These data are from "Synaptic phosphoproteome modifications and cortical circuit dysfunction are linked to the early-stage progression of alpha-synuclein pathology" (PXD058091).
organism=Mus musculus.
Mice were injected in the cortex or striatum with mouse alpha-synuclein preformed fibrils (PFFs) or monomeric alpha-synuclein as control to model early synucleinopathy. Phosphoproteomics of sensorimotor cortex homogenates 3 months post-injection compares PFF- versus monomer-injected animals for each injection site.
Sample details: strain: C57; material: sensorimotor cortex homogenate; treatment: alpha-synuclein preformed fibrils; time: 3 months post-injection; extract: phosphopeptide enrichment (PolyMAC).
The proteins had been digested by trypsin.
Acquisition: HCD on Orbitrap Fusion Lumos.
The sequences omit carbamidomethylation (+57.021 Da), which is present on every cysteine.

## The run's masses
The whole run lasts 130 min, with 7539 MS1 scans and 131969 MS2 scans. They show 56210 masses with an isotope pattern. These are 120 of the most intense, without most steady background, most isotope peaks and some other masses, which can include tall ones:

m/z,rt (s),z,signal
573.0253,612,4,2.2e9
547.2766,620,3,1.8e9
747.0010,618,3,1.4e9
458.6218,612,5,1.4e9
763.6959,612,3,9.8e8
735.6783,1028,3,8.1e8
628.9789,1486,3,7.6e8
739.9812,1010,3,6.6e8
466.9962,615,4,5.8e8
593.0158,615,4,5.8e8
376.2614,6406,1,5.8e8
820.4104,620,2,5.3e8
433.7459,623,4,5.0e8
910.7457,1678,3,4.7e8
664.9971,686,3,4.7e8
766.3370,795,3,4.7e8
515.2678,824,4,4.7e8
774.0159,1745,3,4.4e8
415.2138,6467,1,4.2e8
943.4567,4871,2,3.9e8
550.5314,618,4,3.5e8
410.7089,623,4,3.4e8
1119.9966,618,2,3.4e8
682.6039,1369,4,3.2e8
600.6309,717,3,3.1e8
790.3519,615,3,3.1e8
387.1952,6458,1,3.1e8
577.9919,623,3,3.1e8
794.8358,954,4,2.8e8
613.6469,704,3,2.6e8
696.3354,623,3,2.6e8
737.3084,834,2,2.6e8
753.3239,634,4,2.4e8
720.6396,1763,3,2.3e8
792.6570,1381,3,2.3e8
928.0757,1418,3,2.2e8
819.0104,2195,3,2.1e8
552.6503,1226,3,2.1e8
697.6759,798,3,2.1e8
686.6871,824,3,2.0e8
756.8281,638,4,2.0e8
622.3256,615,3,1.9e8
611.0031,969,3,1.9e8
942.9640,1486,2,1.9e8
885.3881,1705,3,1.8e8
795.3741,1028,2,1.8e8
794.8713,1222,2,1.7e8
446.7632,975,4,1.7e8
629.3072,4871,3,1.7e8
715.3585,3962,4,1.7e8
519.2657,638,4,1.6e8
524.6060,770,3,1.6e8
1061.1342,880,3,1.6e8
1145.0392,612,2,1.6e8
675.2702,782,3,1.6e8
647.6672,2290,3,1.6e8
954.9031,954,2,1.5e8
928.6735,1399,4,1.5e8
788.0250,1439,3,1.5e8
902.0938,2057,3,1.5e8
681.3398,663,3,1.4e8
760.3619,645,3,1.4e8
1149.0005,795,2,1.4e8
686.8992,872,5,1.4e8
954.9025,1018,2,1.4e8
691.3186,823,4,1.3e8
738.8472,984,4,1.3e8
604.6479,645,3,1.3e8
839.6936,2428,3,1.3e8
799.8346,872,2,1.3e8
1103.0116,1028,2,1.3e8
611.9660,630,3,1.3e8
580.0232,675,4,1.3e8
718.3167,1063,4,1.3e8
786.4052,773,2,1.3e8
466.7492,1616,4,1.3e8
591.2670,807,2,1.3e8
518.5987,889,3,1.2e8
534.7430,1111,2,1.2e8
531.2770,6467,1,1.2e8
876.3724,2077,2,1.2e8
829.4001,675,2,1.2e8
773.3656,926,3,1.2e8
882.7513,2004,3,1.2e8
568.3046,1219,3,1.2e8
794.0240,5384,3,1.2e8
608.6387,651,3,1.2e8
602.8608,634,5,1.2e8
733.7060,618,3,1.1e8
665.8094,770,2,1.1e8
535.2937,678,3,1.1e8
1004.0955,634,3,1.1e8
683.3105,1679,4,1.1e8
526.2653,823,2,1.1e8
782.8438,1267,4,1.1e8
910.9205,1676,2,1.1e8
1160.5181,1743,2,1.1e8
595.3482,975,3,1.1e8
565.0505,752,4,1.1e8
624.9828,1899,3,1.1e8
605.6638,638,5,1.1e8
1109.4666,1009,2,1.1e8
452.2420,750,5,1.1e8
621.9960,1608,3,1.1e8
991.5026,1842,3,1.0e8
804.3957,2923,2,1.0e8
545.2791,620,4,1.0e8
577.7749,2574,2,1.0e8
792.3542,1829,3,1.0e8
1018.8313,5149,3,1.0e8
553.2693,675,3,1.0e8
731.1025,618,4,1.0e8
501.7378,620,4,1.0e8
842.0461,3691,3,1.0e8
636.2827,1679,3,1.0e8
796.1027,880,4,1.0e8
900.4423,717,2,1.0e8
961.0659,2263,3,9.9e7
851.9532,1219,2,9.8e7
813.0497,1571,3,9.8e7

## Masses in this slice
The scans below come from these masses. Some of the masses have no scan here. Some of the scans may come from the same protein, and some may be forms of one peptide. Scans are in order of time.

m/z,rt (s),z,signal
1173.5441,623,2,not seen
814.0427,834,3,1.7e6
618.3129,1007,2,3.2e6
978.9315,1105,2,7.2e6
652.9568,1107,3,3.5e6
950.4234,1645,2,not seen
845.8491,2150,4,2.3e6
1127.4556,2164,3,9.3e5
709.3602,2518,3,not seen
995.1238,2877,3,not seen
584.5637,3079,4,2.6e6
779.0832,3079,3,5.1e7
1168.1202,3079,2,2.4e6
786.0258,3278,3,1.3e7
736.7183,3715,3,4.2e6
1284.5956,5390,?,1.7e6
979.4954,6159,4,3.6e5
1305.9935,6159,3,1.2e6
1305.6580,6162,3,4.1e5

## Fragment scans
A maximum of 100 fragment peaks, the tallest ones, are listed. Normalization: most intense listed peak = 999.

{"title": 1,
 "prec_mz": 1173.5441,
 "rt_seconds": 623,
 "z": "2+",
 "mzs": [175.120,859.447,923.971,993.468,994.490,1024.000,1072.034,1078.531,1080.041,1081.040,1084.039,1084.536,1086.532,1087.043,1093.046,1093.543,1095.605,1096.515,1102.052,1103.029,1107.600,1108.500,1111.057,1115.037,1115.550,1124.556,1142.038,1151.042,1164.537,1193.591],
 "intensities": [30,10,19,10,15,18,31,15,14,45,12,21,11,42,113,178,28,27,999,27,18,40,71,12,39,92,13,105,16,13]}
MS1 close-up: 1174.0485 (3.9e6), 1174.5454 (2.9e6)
Fragment assignments: -
Interpretation: none found

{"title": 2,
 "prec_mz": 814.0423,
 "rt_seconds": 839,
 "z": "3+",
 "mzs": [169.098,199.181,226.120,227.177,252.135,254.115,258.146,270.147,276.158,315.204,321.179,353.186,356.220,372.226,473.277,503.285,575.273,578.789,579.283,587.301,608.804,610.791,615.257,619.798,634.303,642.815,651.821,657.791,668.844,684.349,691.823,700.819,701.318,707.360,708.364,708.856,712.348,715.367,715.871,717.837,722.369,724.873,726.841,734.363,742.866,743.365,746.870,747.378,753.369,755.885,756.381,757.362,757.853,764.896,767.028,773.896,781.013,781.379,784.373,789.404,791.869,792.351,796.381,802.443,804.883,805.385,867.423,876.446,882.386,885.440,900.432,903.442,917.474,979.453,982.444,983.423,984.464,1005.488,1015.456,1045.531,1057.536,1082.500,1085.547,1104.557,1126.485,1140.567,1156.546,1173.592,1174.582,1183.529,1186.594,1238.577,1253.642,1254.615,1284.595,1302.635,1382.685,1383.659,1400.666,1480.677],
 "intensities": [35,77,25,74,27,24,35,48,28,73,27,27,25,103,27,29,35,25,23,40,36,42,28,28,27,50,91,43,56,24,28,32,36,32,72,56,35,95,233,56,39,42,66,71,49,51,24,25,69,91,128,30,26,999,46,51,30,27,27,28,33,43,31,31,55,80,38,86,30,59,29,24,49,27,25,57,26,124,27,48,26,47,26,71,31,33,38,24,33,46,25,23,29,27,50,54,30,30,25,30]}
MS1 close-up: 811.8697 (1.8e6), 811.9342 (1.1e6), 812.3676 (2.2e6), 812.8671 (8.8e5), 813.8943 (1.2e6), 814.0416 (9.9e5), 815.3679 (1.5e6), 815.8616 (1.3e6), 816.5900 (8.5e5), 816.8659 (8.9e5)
Fragment assignments: y(3) +PQK 372.226 | y(4) +T 473.277 | y(7) +TQS 789.404 | y(8) +S 876.446 | y(9) +E 1005.488 | y(10) +V 1104.557 | y(14)++ 746.870 | b(6) 684.349 | y(2)-NH3 258.146 | b(7)-H3PO4 753.369 | b(9)-H3PO4 979.453 | b(12)-H3PO4 1238.577 | b(12)-H3PO4++ 619.798 | prec-H3PO4+++ 781.379 | y(14)++ M+1 747.378
Interpretation: AQQRAES(ph)PETSAVESTQSTPQK - fair; else AQQRAESPETS(ph)AVESTQSTPQK - speculative
Source protein: Sister chromatid cohesion protein PDS5 homolog B (Pds5b, Q4VA53)

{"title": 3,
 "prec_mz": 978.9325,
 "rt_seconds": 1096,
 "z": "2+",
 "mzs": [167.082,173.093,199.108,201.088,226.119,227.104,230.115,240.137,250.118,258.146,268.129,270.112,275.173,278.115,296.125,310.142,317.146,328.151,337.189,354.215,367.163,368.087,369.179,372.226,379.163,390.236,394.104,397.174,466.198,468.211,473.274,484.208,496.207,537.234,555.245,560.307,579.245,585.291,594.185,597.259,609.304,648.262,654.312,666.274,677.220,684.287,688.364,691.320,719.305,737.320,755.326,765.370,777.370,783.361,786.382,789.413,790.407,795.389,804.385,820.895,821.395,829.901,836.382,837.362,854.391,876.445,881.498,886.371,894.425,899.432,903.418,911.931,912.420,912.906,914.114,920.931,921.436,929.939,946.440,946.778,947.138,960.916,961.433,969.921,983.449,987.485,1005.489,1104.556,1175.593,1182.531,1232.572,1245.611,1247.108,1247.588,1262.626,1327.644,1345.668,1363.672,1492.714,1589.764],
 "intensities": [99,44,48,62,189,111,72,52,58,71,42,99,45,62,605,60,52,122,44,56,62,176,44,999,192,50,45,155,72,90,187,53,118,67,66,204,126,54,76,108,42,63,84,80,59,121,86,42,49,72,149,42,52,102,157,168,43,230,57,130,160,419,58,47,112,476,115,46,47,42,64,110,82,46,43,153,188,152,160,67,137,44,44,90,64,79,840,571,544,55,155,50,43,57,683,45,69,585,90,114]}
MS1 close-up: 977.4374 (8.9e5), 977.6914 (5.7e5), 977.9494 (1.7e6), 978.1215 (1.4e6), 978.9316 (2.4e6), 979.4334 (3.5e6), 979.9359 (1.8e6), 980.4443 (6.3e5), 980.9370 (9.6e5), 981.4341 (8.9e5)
Fragment assignments: y(2) +QK 275.173 | y(3) +P 372.226 | y(4) +T 473.274 | y(5) +S 560.307 | y(6) +Q 688.364 | y(7) +T 789.413 | y(8) +S 876.445 | y(9) +E 1005.489 | y(10) +V 1104.556 | y(11) +A 1175.593 | y(12) +S 1262.626 | y(13) +T 1363.672 | y(14) +E 1492.714 | y(15) +P 1589.764 | y(15)++ 795.389 | b(2) +AE 201.088 | b(3) +S(ph) 368.087 | b(5) +PE 594.185 | y(2)-NH3 258.146 | y(3)-H2O 354.215 | y(9)-H2O 987.485 | y(12)-NH3 1245.611 | y(13)-H2O 1345.668 | y(15)-H2O++ 786.382 | y(16)-H3PO4++ 829.901 | y(17)-H3PO4++ 894.425 | b(3)-H3PO4 270.112 | b(4)-H3PO4 367.163 | b(5)-H3PO4 496.207 | b(6)-H3PO4 597.259 | b(6)-H2O 677.220 | b(7)-H3PO4 684.287 | b(8)-H3PO4 755.326 | b(9)-H3PO4 854.391 | a(2) 173.093 | prec-H3PO4++ 929.939 | prec-H2O++ 969.921 | int(TP) 199.108 | int(PQ) 226.119 | int(PE) 227.104 | int(TQ) 230.115 | int(PET-H2O) 310.142 | int(STQ) 317.146 | int(PET) 328.151 | int(ES(ph)P) 394.104 | int(PETSAV) 585.291
Interpretation: AES(ph)PETSAVESTQSTPQK - firm
Source protein: Sister chromatid cohesion protein PDS5 homolog B (Pds5b, Q4VA53)

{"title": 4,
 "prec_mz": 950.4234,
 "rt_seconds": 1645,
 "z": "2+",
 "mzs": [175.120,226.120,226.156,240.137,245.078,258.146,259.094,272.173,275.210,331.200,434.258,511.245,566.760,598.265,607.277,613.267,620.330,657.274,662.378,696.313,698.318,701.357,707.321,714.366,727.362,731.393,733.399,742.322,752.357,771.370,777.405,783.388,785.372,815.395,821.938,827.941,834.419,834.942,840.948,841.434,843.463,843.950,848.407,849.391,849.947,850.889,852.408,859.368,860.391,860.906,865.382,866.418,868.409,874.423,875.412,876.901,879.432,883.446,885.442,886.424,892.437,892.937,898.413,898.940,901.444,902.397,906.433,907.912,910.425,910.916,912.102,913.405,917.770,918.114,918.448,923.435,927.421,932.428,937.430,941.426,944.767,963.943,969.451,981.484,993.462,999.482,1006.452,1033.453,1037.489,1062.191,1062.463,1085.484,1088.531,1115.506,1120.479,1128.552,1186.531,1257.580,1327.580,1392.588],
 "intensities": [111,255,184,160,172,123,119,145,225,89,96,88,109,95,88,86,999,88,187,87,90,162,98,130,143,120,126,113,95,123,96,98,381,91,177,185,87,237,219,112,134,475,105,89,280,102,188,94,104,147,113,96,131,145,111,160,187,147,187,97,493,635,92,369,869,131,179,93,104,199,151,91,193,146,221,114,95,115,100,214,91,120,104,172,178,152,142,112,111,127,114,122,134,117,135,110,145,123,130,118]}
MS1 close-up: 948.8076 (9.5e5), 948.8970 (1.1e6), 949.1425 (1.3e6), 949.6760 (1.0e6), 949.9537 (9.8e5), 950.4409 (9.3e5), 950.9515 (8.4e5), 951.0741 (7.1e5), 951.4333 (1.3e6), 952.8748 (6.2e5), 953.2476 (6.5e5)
Fragment assignments: -
Interpretation: no peptide assigned

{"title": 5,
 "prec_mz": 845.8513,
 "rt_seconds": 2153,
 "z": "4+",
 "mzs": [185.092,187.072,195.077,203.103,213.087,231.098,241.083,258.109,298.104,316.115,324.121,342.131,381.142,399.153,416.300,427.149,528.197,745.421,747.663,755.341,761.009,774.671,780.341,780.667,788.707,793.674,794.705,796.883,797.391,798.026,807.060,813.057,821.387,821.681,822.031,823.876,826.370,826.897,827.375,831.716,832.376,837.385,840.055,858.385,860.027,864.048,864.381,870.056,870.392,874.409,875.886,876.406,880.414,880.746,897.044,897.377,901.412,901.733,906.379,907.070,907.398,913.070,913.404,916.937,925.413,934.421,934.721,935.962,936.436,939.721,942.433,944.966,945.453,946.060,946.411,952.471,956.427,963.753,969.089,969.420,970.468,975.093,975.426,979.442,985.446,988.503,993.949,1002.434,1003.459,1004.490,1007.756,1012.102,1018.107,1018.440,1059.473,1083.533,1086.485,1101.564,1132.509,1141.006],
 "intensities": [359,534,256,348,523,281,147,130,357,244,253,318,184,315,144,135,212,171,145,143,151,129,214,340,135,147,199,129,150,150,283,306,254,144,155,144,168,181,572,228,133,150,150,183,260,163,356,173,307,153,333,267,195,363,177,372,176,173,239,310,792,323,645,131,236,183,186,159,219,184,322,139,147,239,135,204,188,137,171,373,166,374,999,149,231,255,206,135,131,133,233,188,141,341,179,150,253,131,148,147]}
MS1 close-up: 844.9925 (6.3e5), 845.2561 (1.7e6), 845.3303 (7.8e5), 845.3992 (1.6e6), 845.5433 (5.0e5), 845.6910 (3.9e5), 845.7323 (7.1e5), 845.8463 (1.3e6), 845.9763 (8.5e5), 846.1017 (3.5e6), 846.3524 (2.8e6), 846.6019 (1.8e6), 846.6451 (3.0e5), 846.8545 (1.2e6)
Fragment assignments: y(3) +LRK 416.300 | y(6) +AEE 745.421 | y(9) +S(ph)SS 1086.485 | y(21)+++ 860.027 | y(25)+++ 1007.756 | b(2) +ET 231.098 | y(9)-H3PO4 988.503 | y(15)-H3PO4++ 875.886 | y(16)-H3PO4++ 925.413 | y(17)-H3PO4++ 993.949 | y(18)-H3PO4++ 1059.473 | y(19)-H3PO4++ 1141.006 | b(2)-H2O 213.087 | b(3)-H2O 342.131 | b(4)-H2O 399.153 | b(5)-H2O 528.197 | a(2) 203.103
Interpretation: ETEGEEQAQYMHVGS(ph)CQHLS(ph)SSAEELRK - tentative; else ETEGEEQAQYMHVGS(ph)CQHLSSS(ph)AEELRK - speculative; else ETEGEEQAQYMHVGS(ph)CQHLSS(ph)SAEELRK - speculative
Source protein: Potassium voltage-gated channel subfamily A member 3 (Kcna3, P16390)

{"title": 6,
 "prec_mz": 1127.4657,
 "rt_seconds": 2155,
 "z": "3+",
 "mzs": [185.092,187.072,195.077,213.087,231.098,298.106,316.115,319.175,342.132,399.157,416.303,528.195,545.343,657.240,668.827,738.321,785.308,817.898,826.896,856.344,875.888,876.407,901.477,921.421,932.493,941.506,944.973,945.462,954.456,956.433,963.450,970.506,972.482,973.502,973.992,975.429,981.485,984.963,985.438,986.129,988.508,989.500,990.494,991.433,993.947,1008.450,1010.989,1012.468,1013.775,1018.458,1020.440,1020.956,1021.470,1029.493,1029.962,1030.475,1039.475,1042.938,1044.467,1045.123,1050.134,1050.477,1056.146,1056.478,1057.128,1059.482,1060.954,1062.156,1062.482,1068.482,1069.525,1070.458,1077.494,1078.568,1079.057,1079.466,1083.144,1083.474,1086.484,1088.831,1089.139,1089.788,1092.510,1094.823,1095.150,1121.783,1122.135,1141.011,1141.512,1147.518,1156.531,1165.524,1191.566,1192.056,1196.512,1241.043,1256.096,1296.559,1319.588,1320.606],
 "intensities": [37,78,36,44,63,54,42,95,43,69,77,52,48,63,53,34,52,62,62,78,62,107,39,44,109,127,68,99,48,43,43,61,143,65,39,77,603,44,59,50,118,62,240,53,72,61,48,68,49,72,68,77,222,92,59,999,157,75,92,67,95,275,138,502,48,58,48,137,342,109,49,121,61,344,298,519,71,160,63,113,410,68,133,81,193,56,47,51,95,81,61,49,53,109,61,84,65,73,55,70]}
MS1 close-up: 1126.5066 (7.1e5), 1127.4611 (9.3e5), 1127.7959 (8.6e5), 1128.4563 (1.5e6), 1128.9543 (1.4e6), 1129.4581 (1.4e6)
Fragment assignments: y(3) +LRK 416.303 | y(4) +E 545.343 | y(9) 1086.484 | y(11)++ +HL 668.827 | y(17)++ 1042.938 | b(2) +ET 231.098 | y(8)-H3PO4 901.477 | y(9)-H3PO4 988.508 | y(9)-H2O 1068.482 | y(11)-NH3 1319.588 | y(15)-H3PO4++ 875.888 | y(17)-H3PO4++ 993.947 | y(18)-H3PO4++ 1059.482 | y(19)-H3PO4++ 1141.011 | b(2)-H2O 213.087 | b(3)-H2O 342.132 | b(4)-H2O 399.157 | b(5)-H2O 528.195 | b(6)-H2O 657.240 | b(7)-H2O 785.308 | b(8)-H2O 856.344 | prec-NH3+++ 1121.783 | y(19)-H3PO4++ M+1 1141.512
Interpretation: ETEGEEQAQYMHVGS(ph)CQHLSSS(ph)AEELRK - tentative; else ETEGEEQAQYMHVGS(ph)CQHLSS(ph)SAEELRK - speculative; else ETEGEEQAQYMHVGS(ph)CQHLS(ph)SSAEELRK - speculative
Source protein: Potassium voltage-gated channel subfamily A member 3 (Kcna3, P16390)

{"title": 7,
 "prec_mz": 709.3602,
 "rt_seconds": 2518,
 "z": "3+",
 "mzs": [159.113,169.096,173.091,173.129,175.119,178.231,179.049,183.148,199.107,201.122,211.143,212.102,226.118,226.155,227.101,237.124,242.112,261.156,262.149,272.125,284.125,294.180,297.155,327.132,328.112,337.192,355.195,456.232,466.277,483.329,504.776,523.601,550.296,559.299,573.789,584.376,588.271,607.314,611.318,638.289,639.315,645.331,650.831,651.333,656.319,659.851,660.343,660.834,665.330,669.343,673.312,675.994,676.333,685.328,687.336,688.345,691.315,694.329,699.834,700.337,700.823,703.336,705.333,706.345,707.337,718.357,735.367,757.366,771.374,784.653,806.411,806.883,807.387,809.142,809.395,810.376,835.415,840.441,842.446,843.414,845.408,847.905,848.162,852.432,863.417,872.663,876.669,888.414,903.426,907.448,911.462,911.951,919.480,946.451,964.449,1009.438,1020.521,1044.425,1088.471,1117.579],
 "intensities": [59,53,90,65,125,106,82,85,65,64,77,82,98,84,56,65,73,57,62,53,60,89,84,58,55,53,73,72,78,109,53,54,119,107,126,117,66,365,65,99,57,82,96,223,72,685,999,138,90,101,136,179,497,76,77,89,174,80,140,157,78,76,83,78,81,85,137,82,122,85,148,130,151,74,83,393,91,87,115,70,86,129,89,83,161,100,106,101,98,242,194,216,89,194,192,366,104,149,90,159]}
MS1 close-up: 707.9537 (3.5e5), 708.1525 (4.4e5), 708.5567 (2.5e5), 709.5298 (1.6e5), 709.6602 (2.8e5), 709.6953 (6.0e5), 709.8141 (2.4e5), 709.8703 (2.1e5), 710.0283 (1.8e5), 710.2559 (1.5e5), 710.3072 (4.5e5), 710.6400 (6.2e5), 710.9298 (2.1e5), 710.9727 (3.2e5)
Fragment assignments: y(1) +R 175.119 | y(5) 607.314 | y(6) +Q 735.367 | y(7) +A 806.411 | y(8) +T 907.448 | y(9) +L 1020.521 | y(10) +P 1117.579 | y(10)++ 559.299 | b(9) 1009.438 | b(12)++ +PLT 660.834 | y(6)-NH3 718.357 | y(10)-H2O++ 550.296 | b(8)-H3PO4 840.441 | b(9)-H3PO4 911.462 | b(9)-H3PO4++ 456.232 | b(10)-H2O 1088.471 | b(10)-H3PO4++ 504.776 | b(13)-H2O++ 687.336 | b(16)-H2O++ 835.415 | prec-H2O+++ 703.336 | int(AQP) 297.155
Interpretation: S(ph)PPRASYVAPLTAQPATYR - fair; else SPPRAS(ph)YVAPLTAQPATYR - speculative
Source protein: RNA-binding protein 14 (Rbm14, Q8C2Q3)

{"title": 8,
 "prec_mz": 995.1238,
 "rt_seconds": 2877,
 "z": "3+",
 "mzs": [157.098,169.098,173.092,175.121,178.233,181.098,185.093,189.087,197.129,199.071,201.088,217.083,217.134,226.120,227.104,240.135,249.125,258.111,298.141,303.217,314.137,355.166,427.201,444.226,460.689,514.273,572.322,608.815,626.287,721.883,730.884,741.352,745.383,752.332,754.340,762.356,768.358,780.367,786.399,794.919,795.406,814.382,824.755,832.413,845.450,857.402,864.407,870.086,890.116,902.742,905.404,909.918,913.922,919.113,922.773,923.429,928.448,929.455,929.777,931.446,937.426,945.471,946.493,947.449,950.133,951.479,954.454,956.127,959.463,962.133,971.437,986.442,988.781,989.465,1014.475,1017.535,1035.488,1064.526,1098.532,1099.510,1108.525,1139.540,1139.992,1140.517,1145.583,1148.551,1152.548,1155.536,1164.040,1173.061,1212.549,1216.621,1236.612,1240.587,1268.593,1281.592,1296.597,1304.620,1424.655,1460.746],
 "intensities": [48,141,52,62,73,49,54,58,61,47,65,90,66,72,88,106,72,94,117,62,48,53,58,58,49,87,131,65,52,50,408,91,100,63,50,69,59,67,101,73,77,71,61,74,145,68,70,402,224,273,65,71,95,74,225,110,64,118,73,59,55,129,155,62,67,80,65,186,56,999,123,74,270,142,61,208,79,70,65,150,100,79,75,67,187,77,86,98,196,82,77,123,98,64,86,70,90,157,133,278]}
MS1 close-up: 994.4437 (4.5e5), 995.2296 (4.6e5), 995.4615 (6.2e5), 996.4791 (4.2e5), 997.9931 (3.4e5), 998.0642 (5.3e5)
Fragment assignments: y(1) +R 175.121 | y(22)++ 1296.597 | b(7) 845.450 | b(8) +T 946.493 | b(9) +A 1017.535 | b(10) +Q 1145.583 | b(11) +A 1216.621 | b(11)++ 608.815 | b(8)-NH3 929.455 | b(17)-H2O++ 937.426 | prec-H3PO4+++ 962.133 | prec-H2O+++ 988.781
Interpretation: WFGGRQITAQAWDGTTDY(ph)QVEETSR selected as M+1 - speculative; else WFGGRQITAQAWDGTTDYQVEETS(ph)R selected as M+1 - speculative; else WFGGRQITAQAWDGTT(ph)DYQVEETSR selected as M+1 - speculative; else WFGGRQITAQAWDGT(ph)TDYQVEETSR selected as M+1 - speculative
Source protein: 17S U2 SnRNP complex component HTATSF1 (Htatsf1, Q8BGC0), if the peptide is right

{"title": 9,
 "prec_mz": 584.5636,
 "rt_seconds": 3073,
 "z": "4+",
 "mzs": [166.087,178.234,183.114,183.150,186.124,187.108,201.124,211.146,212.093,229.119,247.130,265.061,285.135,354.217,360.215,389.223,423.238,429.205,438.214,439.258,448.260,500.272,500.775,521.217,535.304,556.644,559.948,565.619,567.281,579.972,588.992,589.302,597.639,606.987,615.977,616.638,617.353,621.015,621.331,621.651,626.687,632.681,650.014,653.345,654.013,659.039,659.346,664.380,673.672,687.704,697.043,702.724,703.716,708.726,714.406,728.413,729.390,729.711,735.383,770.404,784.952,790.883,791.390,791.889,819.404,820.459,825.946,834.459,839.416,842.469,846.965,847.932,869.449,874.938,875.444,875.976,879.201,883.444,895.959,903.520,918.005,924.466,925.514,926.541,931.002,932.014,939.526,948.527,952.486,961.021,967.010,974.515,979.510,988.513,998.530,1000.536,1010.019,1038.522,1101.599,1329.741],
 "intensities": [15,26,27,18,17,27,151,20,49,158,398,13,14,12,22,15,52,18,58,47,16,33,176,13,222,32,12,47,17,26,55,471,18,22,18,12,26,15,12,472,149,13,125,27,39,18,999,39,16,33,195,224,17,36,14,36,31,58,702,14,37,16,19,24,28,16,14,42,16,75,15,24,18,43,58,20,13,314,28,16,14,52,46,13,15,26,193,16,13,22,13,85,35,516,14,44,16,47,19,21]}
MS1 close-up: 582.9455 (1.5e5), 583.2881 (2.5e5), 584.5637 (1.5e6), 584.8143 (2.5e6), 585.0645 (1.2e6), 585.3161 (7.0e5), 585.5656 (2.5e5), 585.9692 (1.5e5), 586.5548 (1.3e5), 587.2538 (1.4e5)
Fragment assignments: y(2) +DL 247.130 | y(3) +L 360.215 | b(2) +KG 186.124 | b(4) +PA 354.217 | b(5) +S(ph) 521.217 | b(8)++ +PTR 438.214 | b(16)++ 847.932 | b(16)+++ 565.619 | b(17)++ +A 883.444 | b(17)+++ 589.302 | b(18)+++ +P 621.651 | b(19)++ +L 988.513 | b(19)+++ 659.346 | b(20)+++ +L 697.043 | b(21)+++ +D 735.383 | y(2)-H2O 229.119 | b(5)-H3PO4 423.238 | b(7)-H3PO4 621.331 | b(8)-H3PO4++ 389.223 | b(8)-H2O++ 429.205 | b(16)-NH3++ 839.416 | b(17)-H3PO4++ 834.459 | b(17)-NH3++ 874.938 | b(19)-H3PO4++ 939.526 | b(19)-H2O++ 979.510 | int(PL-CO) 183.150 | int(PL) 211.146 | int(S(ph)P) 265.061 | int(PLLD) 439.258 | b(17)-NH3++ M+1 875.444
Interpretation: KGPAS(ph)PTRPAAPRPTEAPLLDL - firm
Source protein: Isoform 6 of Dynamin-1 (Dnm1, P39053-6)

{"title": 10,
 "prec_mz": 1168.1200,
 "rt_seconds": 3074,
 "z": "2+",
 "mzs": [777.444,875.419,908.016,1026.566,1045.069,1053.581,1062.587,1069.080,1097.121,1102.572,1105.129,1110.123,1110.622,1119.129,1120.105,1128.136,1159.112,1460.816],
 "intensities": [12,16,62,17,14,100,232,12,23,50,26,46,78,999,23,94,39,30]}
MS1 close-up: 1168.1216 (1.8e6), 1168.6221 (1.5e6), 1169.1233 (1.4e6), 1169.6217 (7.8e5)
Fragment assignments: y(14) 1460.816 | y(17)++ +PTR 908.016 | b(8) 875.419 | b(21)++ 1102.572 | y(20)-H3PO4++ 1026.566 | b(8)-H3PO4 777.444 | b(21)-H3PO4++ 1053.581 | prec-H3PO4++ 1119.129 | prec-H2O++ 1159.112
Interpretation: KGPAS(ph)PTRPAAPRPTEAPLLDL - tentative
Source protein: Isoform 6 of Dynamin-1 (Dnm1, P39053-6), if the peptide is right

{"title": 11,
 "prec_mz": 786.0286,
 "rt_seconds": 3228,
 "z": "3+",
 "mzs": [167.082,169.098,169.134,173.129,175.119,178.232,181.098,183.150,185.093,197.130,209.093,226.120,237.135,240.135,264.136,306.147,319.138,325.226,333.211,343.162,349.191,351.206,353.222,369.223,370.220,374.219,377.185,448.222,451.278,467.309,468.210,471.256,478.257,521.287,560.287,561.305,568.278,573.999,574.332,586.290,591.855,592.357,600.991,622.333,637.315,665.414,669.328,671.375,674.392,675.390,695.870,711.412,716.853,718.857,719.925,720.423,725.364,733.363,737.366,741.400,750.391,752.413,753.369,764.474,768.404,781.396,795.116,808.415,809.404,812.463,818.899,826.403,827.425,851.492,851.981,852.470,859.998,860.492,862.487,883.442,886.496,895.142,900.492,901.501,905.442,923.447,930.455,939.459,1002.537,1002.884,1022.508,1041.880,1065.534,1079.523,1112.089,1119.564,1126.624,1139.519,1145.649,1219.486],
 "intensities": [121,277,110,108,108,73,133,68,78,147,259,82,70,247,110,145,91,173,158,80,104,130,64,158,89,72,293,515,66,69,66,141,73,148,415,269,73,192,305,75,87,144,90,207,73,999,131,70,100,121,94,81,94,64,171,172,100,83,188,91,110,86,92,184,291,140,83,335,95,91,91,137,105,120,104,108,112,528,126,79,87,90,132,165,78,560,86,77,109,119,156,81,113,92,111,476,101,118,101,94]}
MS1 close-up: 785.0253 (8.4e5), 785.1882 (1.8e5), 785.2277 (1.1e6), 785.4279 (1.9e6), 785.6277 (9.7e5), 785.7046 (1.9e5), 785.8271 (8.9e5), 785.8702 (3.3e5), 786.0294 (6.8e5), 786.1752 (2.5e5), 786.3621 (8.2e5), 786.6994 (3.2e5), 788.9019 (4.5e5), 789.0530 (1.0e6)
Fragment assignments: y(1) +R 175.119 | y(3) +AQ 374.219 | y(4) +F 521.287 | y(5) +T 622.333 | y(6) +W 808.415 | y(7) +D 923.447 | y(8) +V 1022.508 | y(9) +P 1119.564 | y(9)++ 560.287 | y(12)++ +PSE 716.853 | y(7)-H2O 905.442 | b(2)-H2O 240.135 | b(7)-H3PO4 725.364 | b(8)-H3PO4 826.403 | b(11)-H3PO4 1139.519 | b(11)-H2O 1219.486 | b(15)-H3PO4++ 818.899 | prec-H3PO4+++ 753.369 | int(TFAQ) 448.222
Interpretation: EKT(ph)PSAETPSEPVDWTFAQR - tentative; else EKTPSAET(ph)PSEPVDWTFAQR - speculative; else EKTPS(ph)AETPSEPVDWTFAQR - speculative
Source protein: Kinesin-like protein KIF1B (Kif1b, Q60575)

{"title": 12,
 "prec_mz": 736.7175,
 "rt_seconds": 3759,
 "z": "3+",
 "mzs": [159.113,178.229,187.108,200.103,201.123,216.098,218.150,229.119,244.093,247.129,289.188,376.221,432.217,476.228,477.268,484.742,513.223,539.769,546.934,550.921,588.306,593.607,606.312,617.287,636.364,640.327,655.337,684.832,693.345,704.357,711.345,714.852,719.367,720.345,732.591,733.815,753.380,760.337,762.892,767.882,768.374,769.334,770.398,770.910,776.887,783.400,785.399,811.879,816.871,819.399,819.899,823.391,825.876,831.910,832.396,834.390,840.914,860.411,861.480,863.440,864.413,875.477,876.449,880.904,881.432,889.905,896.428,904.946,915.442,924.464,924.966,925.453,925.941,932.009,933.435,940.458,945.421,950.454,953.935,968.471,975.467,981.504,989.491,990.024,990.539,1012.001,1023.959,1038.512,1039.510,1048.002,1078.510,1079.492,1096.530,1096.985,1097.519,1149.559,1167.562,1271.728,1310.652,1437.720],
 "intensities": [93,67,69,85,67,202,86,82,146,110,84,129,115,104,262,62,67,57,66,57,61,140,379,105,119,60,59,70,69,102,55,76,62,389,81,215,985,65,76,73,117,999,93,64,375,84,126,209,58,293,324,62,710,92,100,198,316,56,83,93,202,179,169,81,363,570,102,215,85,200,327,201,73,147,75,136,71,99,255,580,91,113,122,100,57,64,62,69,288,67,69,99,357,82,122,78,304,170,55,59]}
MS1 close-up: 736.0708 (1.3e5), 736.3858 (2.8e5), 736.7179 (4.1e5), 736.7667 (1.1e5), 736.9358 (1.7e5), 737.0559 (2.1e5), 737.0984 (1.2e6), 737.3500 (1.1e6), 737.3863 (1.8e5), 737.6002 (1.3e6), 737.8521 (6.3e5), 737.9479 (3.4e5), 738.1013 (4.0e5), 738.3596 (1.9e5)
Fragment assignments: y(2) +DL 247.129 | b(14) 1437.720 | b(14)++ 719.367 | b(16)++ +EA 819.399 | b(18)++ +PL 924.464 | b(20)++ +LD 1038.512 | y(2)-H2O 229.119 | b(16)-H3PO4++ 770.398 | b(18)-H3PO4++ 875.477 | b(18)-H2O++ 915.442 | b(19)-H3PO4++ 932.009 | b(16)++ M+1 819.899 | b(18)++ M+1 924.966
Interpretation: GPAS(ph)PTRPAAPRPTEAPLLDL selected as M+1 - speculative
Source protein: Isoform 6 of Dynamin-1 (Dnm1, P39053-6), if the peptide is right

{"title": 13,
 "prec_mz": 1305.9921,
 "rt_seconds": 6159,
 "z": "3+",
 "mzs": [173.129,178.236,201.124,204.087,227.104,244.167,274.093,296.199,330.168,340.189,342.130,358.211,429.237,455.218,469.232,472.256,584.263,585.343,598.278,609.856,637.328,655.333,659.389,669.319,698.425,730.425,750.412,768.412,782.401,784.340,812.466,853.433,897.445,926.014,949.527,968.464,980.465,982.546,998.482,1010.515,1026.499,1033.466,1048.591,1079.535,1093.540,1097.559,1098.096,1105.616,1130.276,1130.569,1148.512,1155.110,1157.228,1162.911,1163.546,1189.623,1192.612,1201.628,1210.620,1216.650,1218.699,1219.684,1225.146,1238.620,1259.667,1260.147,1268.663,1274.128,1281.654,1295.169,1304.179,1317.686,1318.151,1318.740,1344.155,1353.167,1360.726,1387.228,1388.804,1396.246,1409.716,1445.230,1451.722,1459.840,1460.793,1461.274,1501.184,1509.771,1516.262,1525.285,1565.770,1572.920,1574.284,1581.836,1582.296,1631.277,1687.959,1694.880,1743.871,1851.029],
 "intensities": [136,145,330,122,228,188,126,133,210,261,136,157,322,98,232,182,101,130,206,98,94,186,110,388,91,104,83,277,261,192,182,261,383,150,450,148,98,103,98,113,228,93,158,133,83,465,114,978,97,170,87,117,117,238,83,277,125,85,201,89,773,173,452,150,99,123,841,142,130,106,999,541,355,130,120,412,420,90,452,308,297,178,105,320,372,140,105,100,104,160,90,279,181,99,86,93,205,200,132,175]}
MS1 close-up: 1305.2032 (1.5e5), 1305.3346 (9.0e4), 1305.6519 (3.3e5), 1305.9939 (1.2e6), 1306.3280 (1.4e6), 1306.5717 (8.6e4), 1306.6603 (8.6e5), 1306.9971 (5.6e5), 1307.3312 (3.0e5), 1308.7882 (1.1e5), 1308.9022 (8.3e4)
Fragment assignments: y(2) +PK 244.167 | y(3) +N 358.211 | y(4) +N 472.256 | y(5) +L 585.343 | y(6) +L 698.425 | y(7) +N 812.466 | y(8) +H 949.527 | y(9) +V 1048.591 | y(10) +G 1105.616 | y(11) +L 1218.699 | y(11)++ 609.856 | y(12)++ +V 659.389 | y(13) +A 1388.804 | y(14) +A 1459.840 | y(14)++ 730.425 | y(15) +L 1572.920 | y(16) +D 1687.959 | y(17) +Y 1851.029 | y(17)++ 926.014 | y(18)++ +L 982.546 | y(21)++ +DTE 1155.110 | y(22)++ +S(ph) 1238.620 | y(23)++ +A 1274.128 | y(25)++ +AS 1353.167 | y(26)++ +L 1409.716 | y(27)++ +A 1445.230 | y(28)++ +E 1509.771 | y(29)++ +E 1574.284 | y(32)++ +PEL 1743.871 | b(2) +VT 201.124 | b(4) +LD 429.237 | b(6) +PE 655.333 | b(7) +L 768.412 | b(8) +E 897.445 | b(9) +E 1026.499 | b(11) +AL 1210.620 | b(12) +A 1281.654 | y(4)-NH3 455.218 | y(22)-H3PO4++ 1189.623 | y(23)-H3PO4++ 1225.146 | y(24)-H3PO4++ 1268.663 | y(25)-H3PO4++ 1304.179 | y(25)-H2O++ 1344.155 | y(26)-H3PO4++ 1360.726 | y(27)-H3PO4++ 1396.246 | y(29)-H3PO4++ 1525.285 | y(29)-NH3++ 1565.770 | y(30)-H3PO4++ 1581.836 | y(32)-H3PO4++ 1694.880 | b(3)-H2O 296.199 | b(6)-H2O 637.328 | b(7)-H2O 750.412 | b(10)-H2O 1079.535 | b(11)-H2O 1192.612 | a(2) 173.129 | int(PE) 227.104 | int(TLD) 330.168 | int(PEL) 340.189 | int(DPE) 342.130 | int(PELE) 469.232 | int(PELEE) 598.278
Interpretation: VTLDPELEEALASAS(ph)DTELYDLAAVLGVHNLLNNPK selected as M+1 - fair; else VTLDPELEEALASASDT(ph)ELYDLAAVLGVHNLLNNPK selected as M+1 - speculative
Source protein: Tropomodulin-2 (Tmod2, Q9JKK7)

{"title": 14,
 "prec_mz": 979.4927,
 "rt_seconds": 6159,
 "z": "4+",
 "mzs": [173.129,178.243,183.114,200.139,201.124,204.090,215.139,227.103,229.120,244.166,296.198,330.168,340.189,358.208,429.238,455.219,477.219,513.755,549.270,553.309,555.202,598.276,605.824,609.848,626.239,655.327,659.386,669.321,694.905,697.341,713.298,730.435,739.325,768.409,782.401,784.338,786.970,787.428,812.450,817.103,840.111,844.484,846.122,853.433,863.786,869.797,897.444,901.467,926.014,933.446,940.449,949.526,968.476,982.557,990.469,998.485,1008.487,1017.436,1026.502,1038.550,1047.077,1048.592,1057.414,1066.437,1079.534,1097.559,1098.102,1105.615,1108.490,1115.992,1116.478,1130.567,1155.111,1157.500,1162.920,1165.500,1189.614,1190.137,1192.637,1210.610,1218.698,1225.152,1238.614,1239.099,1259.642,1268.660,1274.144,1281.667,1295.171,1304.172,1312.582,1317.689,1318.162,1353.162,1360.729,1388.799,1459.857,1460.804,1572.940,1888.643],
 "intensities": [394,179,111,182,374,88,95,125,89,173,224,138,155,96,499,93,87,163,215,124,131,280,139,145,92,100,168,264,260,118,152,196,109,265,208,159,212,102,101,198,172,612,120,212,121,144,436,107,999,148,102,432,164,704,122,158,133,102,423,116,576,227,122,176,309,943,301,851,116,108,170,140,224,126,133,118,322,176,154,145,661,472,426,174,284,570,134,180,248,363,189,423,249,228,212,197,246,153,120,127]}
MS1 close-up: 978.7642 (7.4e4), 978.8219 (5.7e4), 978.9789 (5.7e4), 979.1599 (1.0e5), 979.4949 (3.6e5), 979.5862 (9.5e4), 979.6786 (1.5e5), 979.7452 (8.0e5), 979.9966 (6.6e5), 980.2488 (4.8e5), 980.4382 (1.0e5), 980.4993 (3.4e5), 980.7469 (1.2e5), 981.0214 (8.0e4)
Fragment assignments: y(2) +PK 244.166 | y(3) +N 358.208 | y(7) 812.450 | y(8) +H 949.526 | y(9) +V 1048.592 | y(10) +G 1105.615 | y(10)++ 553.309 | y(11) +L 1218.698 | y(11)++ 609.848 | y(12)++ +V 659.386 | y(13) +A 1388.799 | y(13)++ 694.905 | y(14) +A 1459.857 | y(14)++ 730.435 | y(15) +L 1572.940 | y(15)++ 786.970 | y(16)++ +D 844.484 | y(17)++ +Y 926.014 | y(18)++ +L 982.557 | y(19)++ +E 1047.077 | y(21)++ +DT 1155.111 | y(22)++ +S(ph) 1238.614 | y(23)++ +A 1274.144 | y(25)++ +AS 1353.162 | y(31)+++ 1130.567 | y(32)+++ +P 1162.920 | b(2) +VT 201.124 | b(4) +LD 429.238 | b(6) +PE 655.327 | b(7) +L 768.409 | b(8) +E 897.444 | b(9) +E 1026.502 | b(11) +AL 1210.610 | b(12) +A 1281.667 | y(4)-NH3 455.219 | y(19)-NH3++ 1038.550 | y(22)-H3PO4++ 1189.614 | y(23)-H3PO4++ 1225.152 | y(24)-H3PO4++ 1268.660 | y(25)-H3PO4++ 1304.172 | y(26)-H3PO4++ 1360.729 | b(2)-H2O 183.114 | b(3)-H2O 296.198 | b(9)-H2O 1008.487 | b(10)-H2O 1079.534 | a(2) 173.129 | int(TL) 215.139 | int(PE) 227.103 | int(LD) 229.120 | int(TLD) 330.168 | int(PEL) 340.189 | int(PELEE) 598.276
Interpretation: VTLDPELEEALASAS(ph)DTELYDLAAVLGVHNLLNNPK - good
Source protein: Tropomodulin-2 (Tmod2, Q9JKK7)

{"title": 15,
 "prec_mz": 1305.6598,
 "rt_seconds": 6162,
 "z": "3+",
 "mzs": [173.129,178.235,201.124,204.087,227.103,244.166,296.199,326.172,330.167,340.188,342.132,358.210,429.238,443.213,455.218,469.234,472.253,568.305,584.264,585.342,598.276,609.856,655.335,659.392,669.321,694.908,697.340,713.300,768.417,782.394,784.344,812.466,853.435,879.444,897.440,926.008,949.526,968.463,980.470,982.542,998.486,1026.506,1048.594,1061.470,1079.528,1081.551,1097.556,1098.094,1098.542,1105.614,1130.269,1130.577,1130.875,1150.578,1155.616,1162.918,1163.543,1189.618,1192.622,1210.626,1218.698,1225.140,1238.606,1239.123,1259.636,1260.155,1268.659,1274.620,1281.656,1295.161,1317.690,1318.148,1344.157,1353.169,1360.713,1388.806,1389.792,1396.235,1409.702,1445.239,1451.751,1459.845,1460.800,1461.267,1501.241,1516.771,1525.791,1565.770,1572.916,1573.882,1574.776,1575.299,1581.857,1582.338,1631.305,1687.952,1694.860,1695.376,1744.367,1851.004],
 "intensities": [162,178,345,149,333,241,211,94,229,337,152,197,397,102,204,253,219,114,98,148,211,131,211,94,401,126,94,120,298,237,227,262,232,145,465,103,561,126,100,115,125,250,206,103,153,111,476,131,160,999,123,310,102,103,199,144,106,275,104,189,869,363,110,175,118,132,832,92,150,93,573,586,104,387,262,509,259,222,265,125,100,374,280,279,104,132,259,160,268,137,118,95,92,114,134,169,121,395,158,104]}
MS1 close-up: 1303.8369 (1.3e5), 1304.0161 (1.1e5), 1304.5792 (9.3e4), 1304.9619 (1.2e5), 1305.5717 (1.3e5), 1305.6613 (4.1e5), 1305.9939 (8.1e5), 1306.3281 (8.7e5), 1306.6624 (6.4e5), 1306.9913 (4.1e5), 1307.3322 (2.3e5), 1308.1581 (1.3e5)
The same neutral mass as scan 14, at another charge and at about the same time. Shared peaks include that scan's y(13), y(13)++, y(14), y(15), y(17)++, y(18)++, y(22)++ and y(25)++.
Fragment assignments: y(2) +PK 244.166 | y(3) +N 358.210 | y(4) +N 472.253 | y(5) +L 585.342 | y(7) +NL 812.466 | y(8) +H 949.526 | y(9) +V 1048.594 | y(10) +G 1105.614 | y(11) +L 1218.698 | y(11)++ 609.856 | y(12)++ +V 659.392 | y(13) +A 1388.806 | y(13)++ 694.908 | y(14) +A 1459.845 | y(15) +L 1572.916 | y(16) +D 1687.952 | y(17) +Y 1851.004 | y(17)++ 926.008 | y(18)++ +L 982.542 | y(22)++ 1238.606 | y(25)++ +ASA 1353.169 | y(26)++ +L 1409.702 | y(27)++ +A 1445.239 | b(2) +VT 201.124 | b(4) +LD 429.238 | b(6) +PE 655.335 | b(7) +L 768.417 | b(9) +EE 1026.506 | b(10) +A 1097.556 | b(11) +L 1210.626 | b(12) +A 1281.656 | y(4)-NH3 455.218 | y(5)-NH3 568.305 | y(22)-H3PO4++ 1189.618 | y(23)-H3PO4++ 1225.140 | y(24)-H3PO4++ 1268.659 | y(25)-H2O++ 1344.157 | y(26)-H3PO4++ 1360.713 | y(27)-H3PO4++ 1396.235 | y(28)-NH3++ 1501.241 | y(29)-NH3++ 1565.770 | y(32)-H3PO4++ 1694.860 | b(3)-H2O 296.199 | b(8)-H2O 879.444 | b(10)-H2O 1079.528 | b(11)-H2O 1192.622 | a(2) 173.129 | int(PE) 227.103 | int(LDP) 326.172 | int(TLD) 330.167 | int(PEL) 340.188 | int(DPE) 342.132 | int(LEEA) 443.213 | int(PELE) 469.234 | int(PELEE) 598.276 | y(32)-H3PO4++ M+1 1695.376
Interpretation: VTLDPELEEALASAS(ph)DTELYDLAAVLGVHNLLNNPK - fair; else VTLDPELEEALASASDT(ph)ELYDLAAVLGVHNLLNNPK - speculative
Source protein: Tropomodulin-2 (Tmod2, Q9JKK7)

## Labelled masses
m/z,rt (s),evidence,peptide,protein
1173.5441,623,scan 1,unassigned,-
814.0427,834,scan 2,AQQRAES(ph)PETSAVESTQSTPQK (site uncertain),Pds5b
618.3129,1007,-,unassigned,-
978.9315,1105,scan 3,AES(ph)PETSAVESTQSTPQK,Pds5b
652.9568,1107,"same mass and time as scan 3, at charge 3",AES(ph)PETSAVESTQSTPQK,Pds5b
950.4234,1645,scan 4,unassigned,-
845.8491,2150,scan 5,ETEGEEQAQYMHVGS(ph)CQHLS(ph)SSAEELRK (site uncertain),Kcna3
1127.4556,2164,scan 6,ETEGEEQAQYMHVGS(ph)CQHLSSS(ph)AEELRK (site uncertain),Kcna3
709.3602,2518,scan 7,S(ph)PPRASYVAPLTAQPATYR (site uncertain),Rbm14
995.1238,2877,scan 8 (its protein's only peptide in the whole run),WFGGRQITAQAWDGTTDY(ph)QVEETSR selected as M+1 (only a guess),"Htatsf1, if the peptide is right (rests on one peptide)"
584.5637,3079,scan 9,KGPAS(ph)PTRPAAPRPTEAPLLDL,Dnm1
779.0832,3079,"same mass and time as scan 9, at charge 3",KGPAS(ph)PTRPAAPRPTEAPLLDL,Dnm1
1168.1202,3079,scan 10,KGPAS(ph)PTRPAAPRPTEAPLLDL (uncertain),"Dnm1, if the peptide is right"
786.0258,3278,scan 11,EKT(ph)PSAETPSEPVDWTFAQR (site uncertain),Kif1b
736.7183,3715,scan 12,GPAS(ph)PTRPAAPRPTEAPLLDL selected as M+1 (only a guess),"Dnm1, if the peptide is right"
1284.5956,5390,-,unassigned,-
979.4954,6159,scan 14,VTLDPELEEALASAS(ph)DTELYDLAAVLGVHNLLNNPK,Tmod2
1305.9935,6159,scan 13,VTLDPELEEALASAS(ph)DTELYDLAAVLGVHNLLNNPK selected as M+1 (site uncertain),Tmod2
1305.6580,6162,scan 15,VTLDPELEEALASAS(ph)DTELYDLAAVLGVHNLLNNPK (site uncertain),Tmod2

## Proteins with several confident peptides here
- Scans 2 and 3: 2 peptides of Sister chromatid cohesion protein PDS5 homolog B (Pds5b, Q4VA53). These scans cover residues 1350-1371 of its 1446 residues.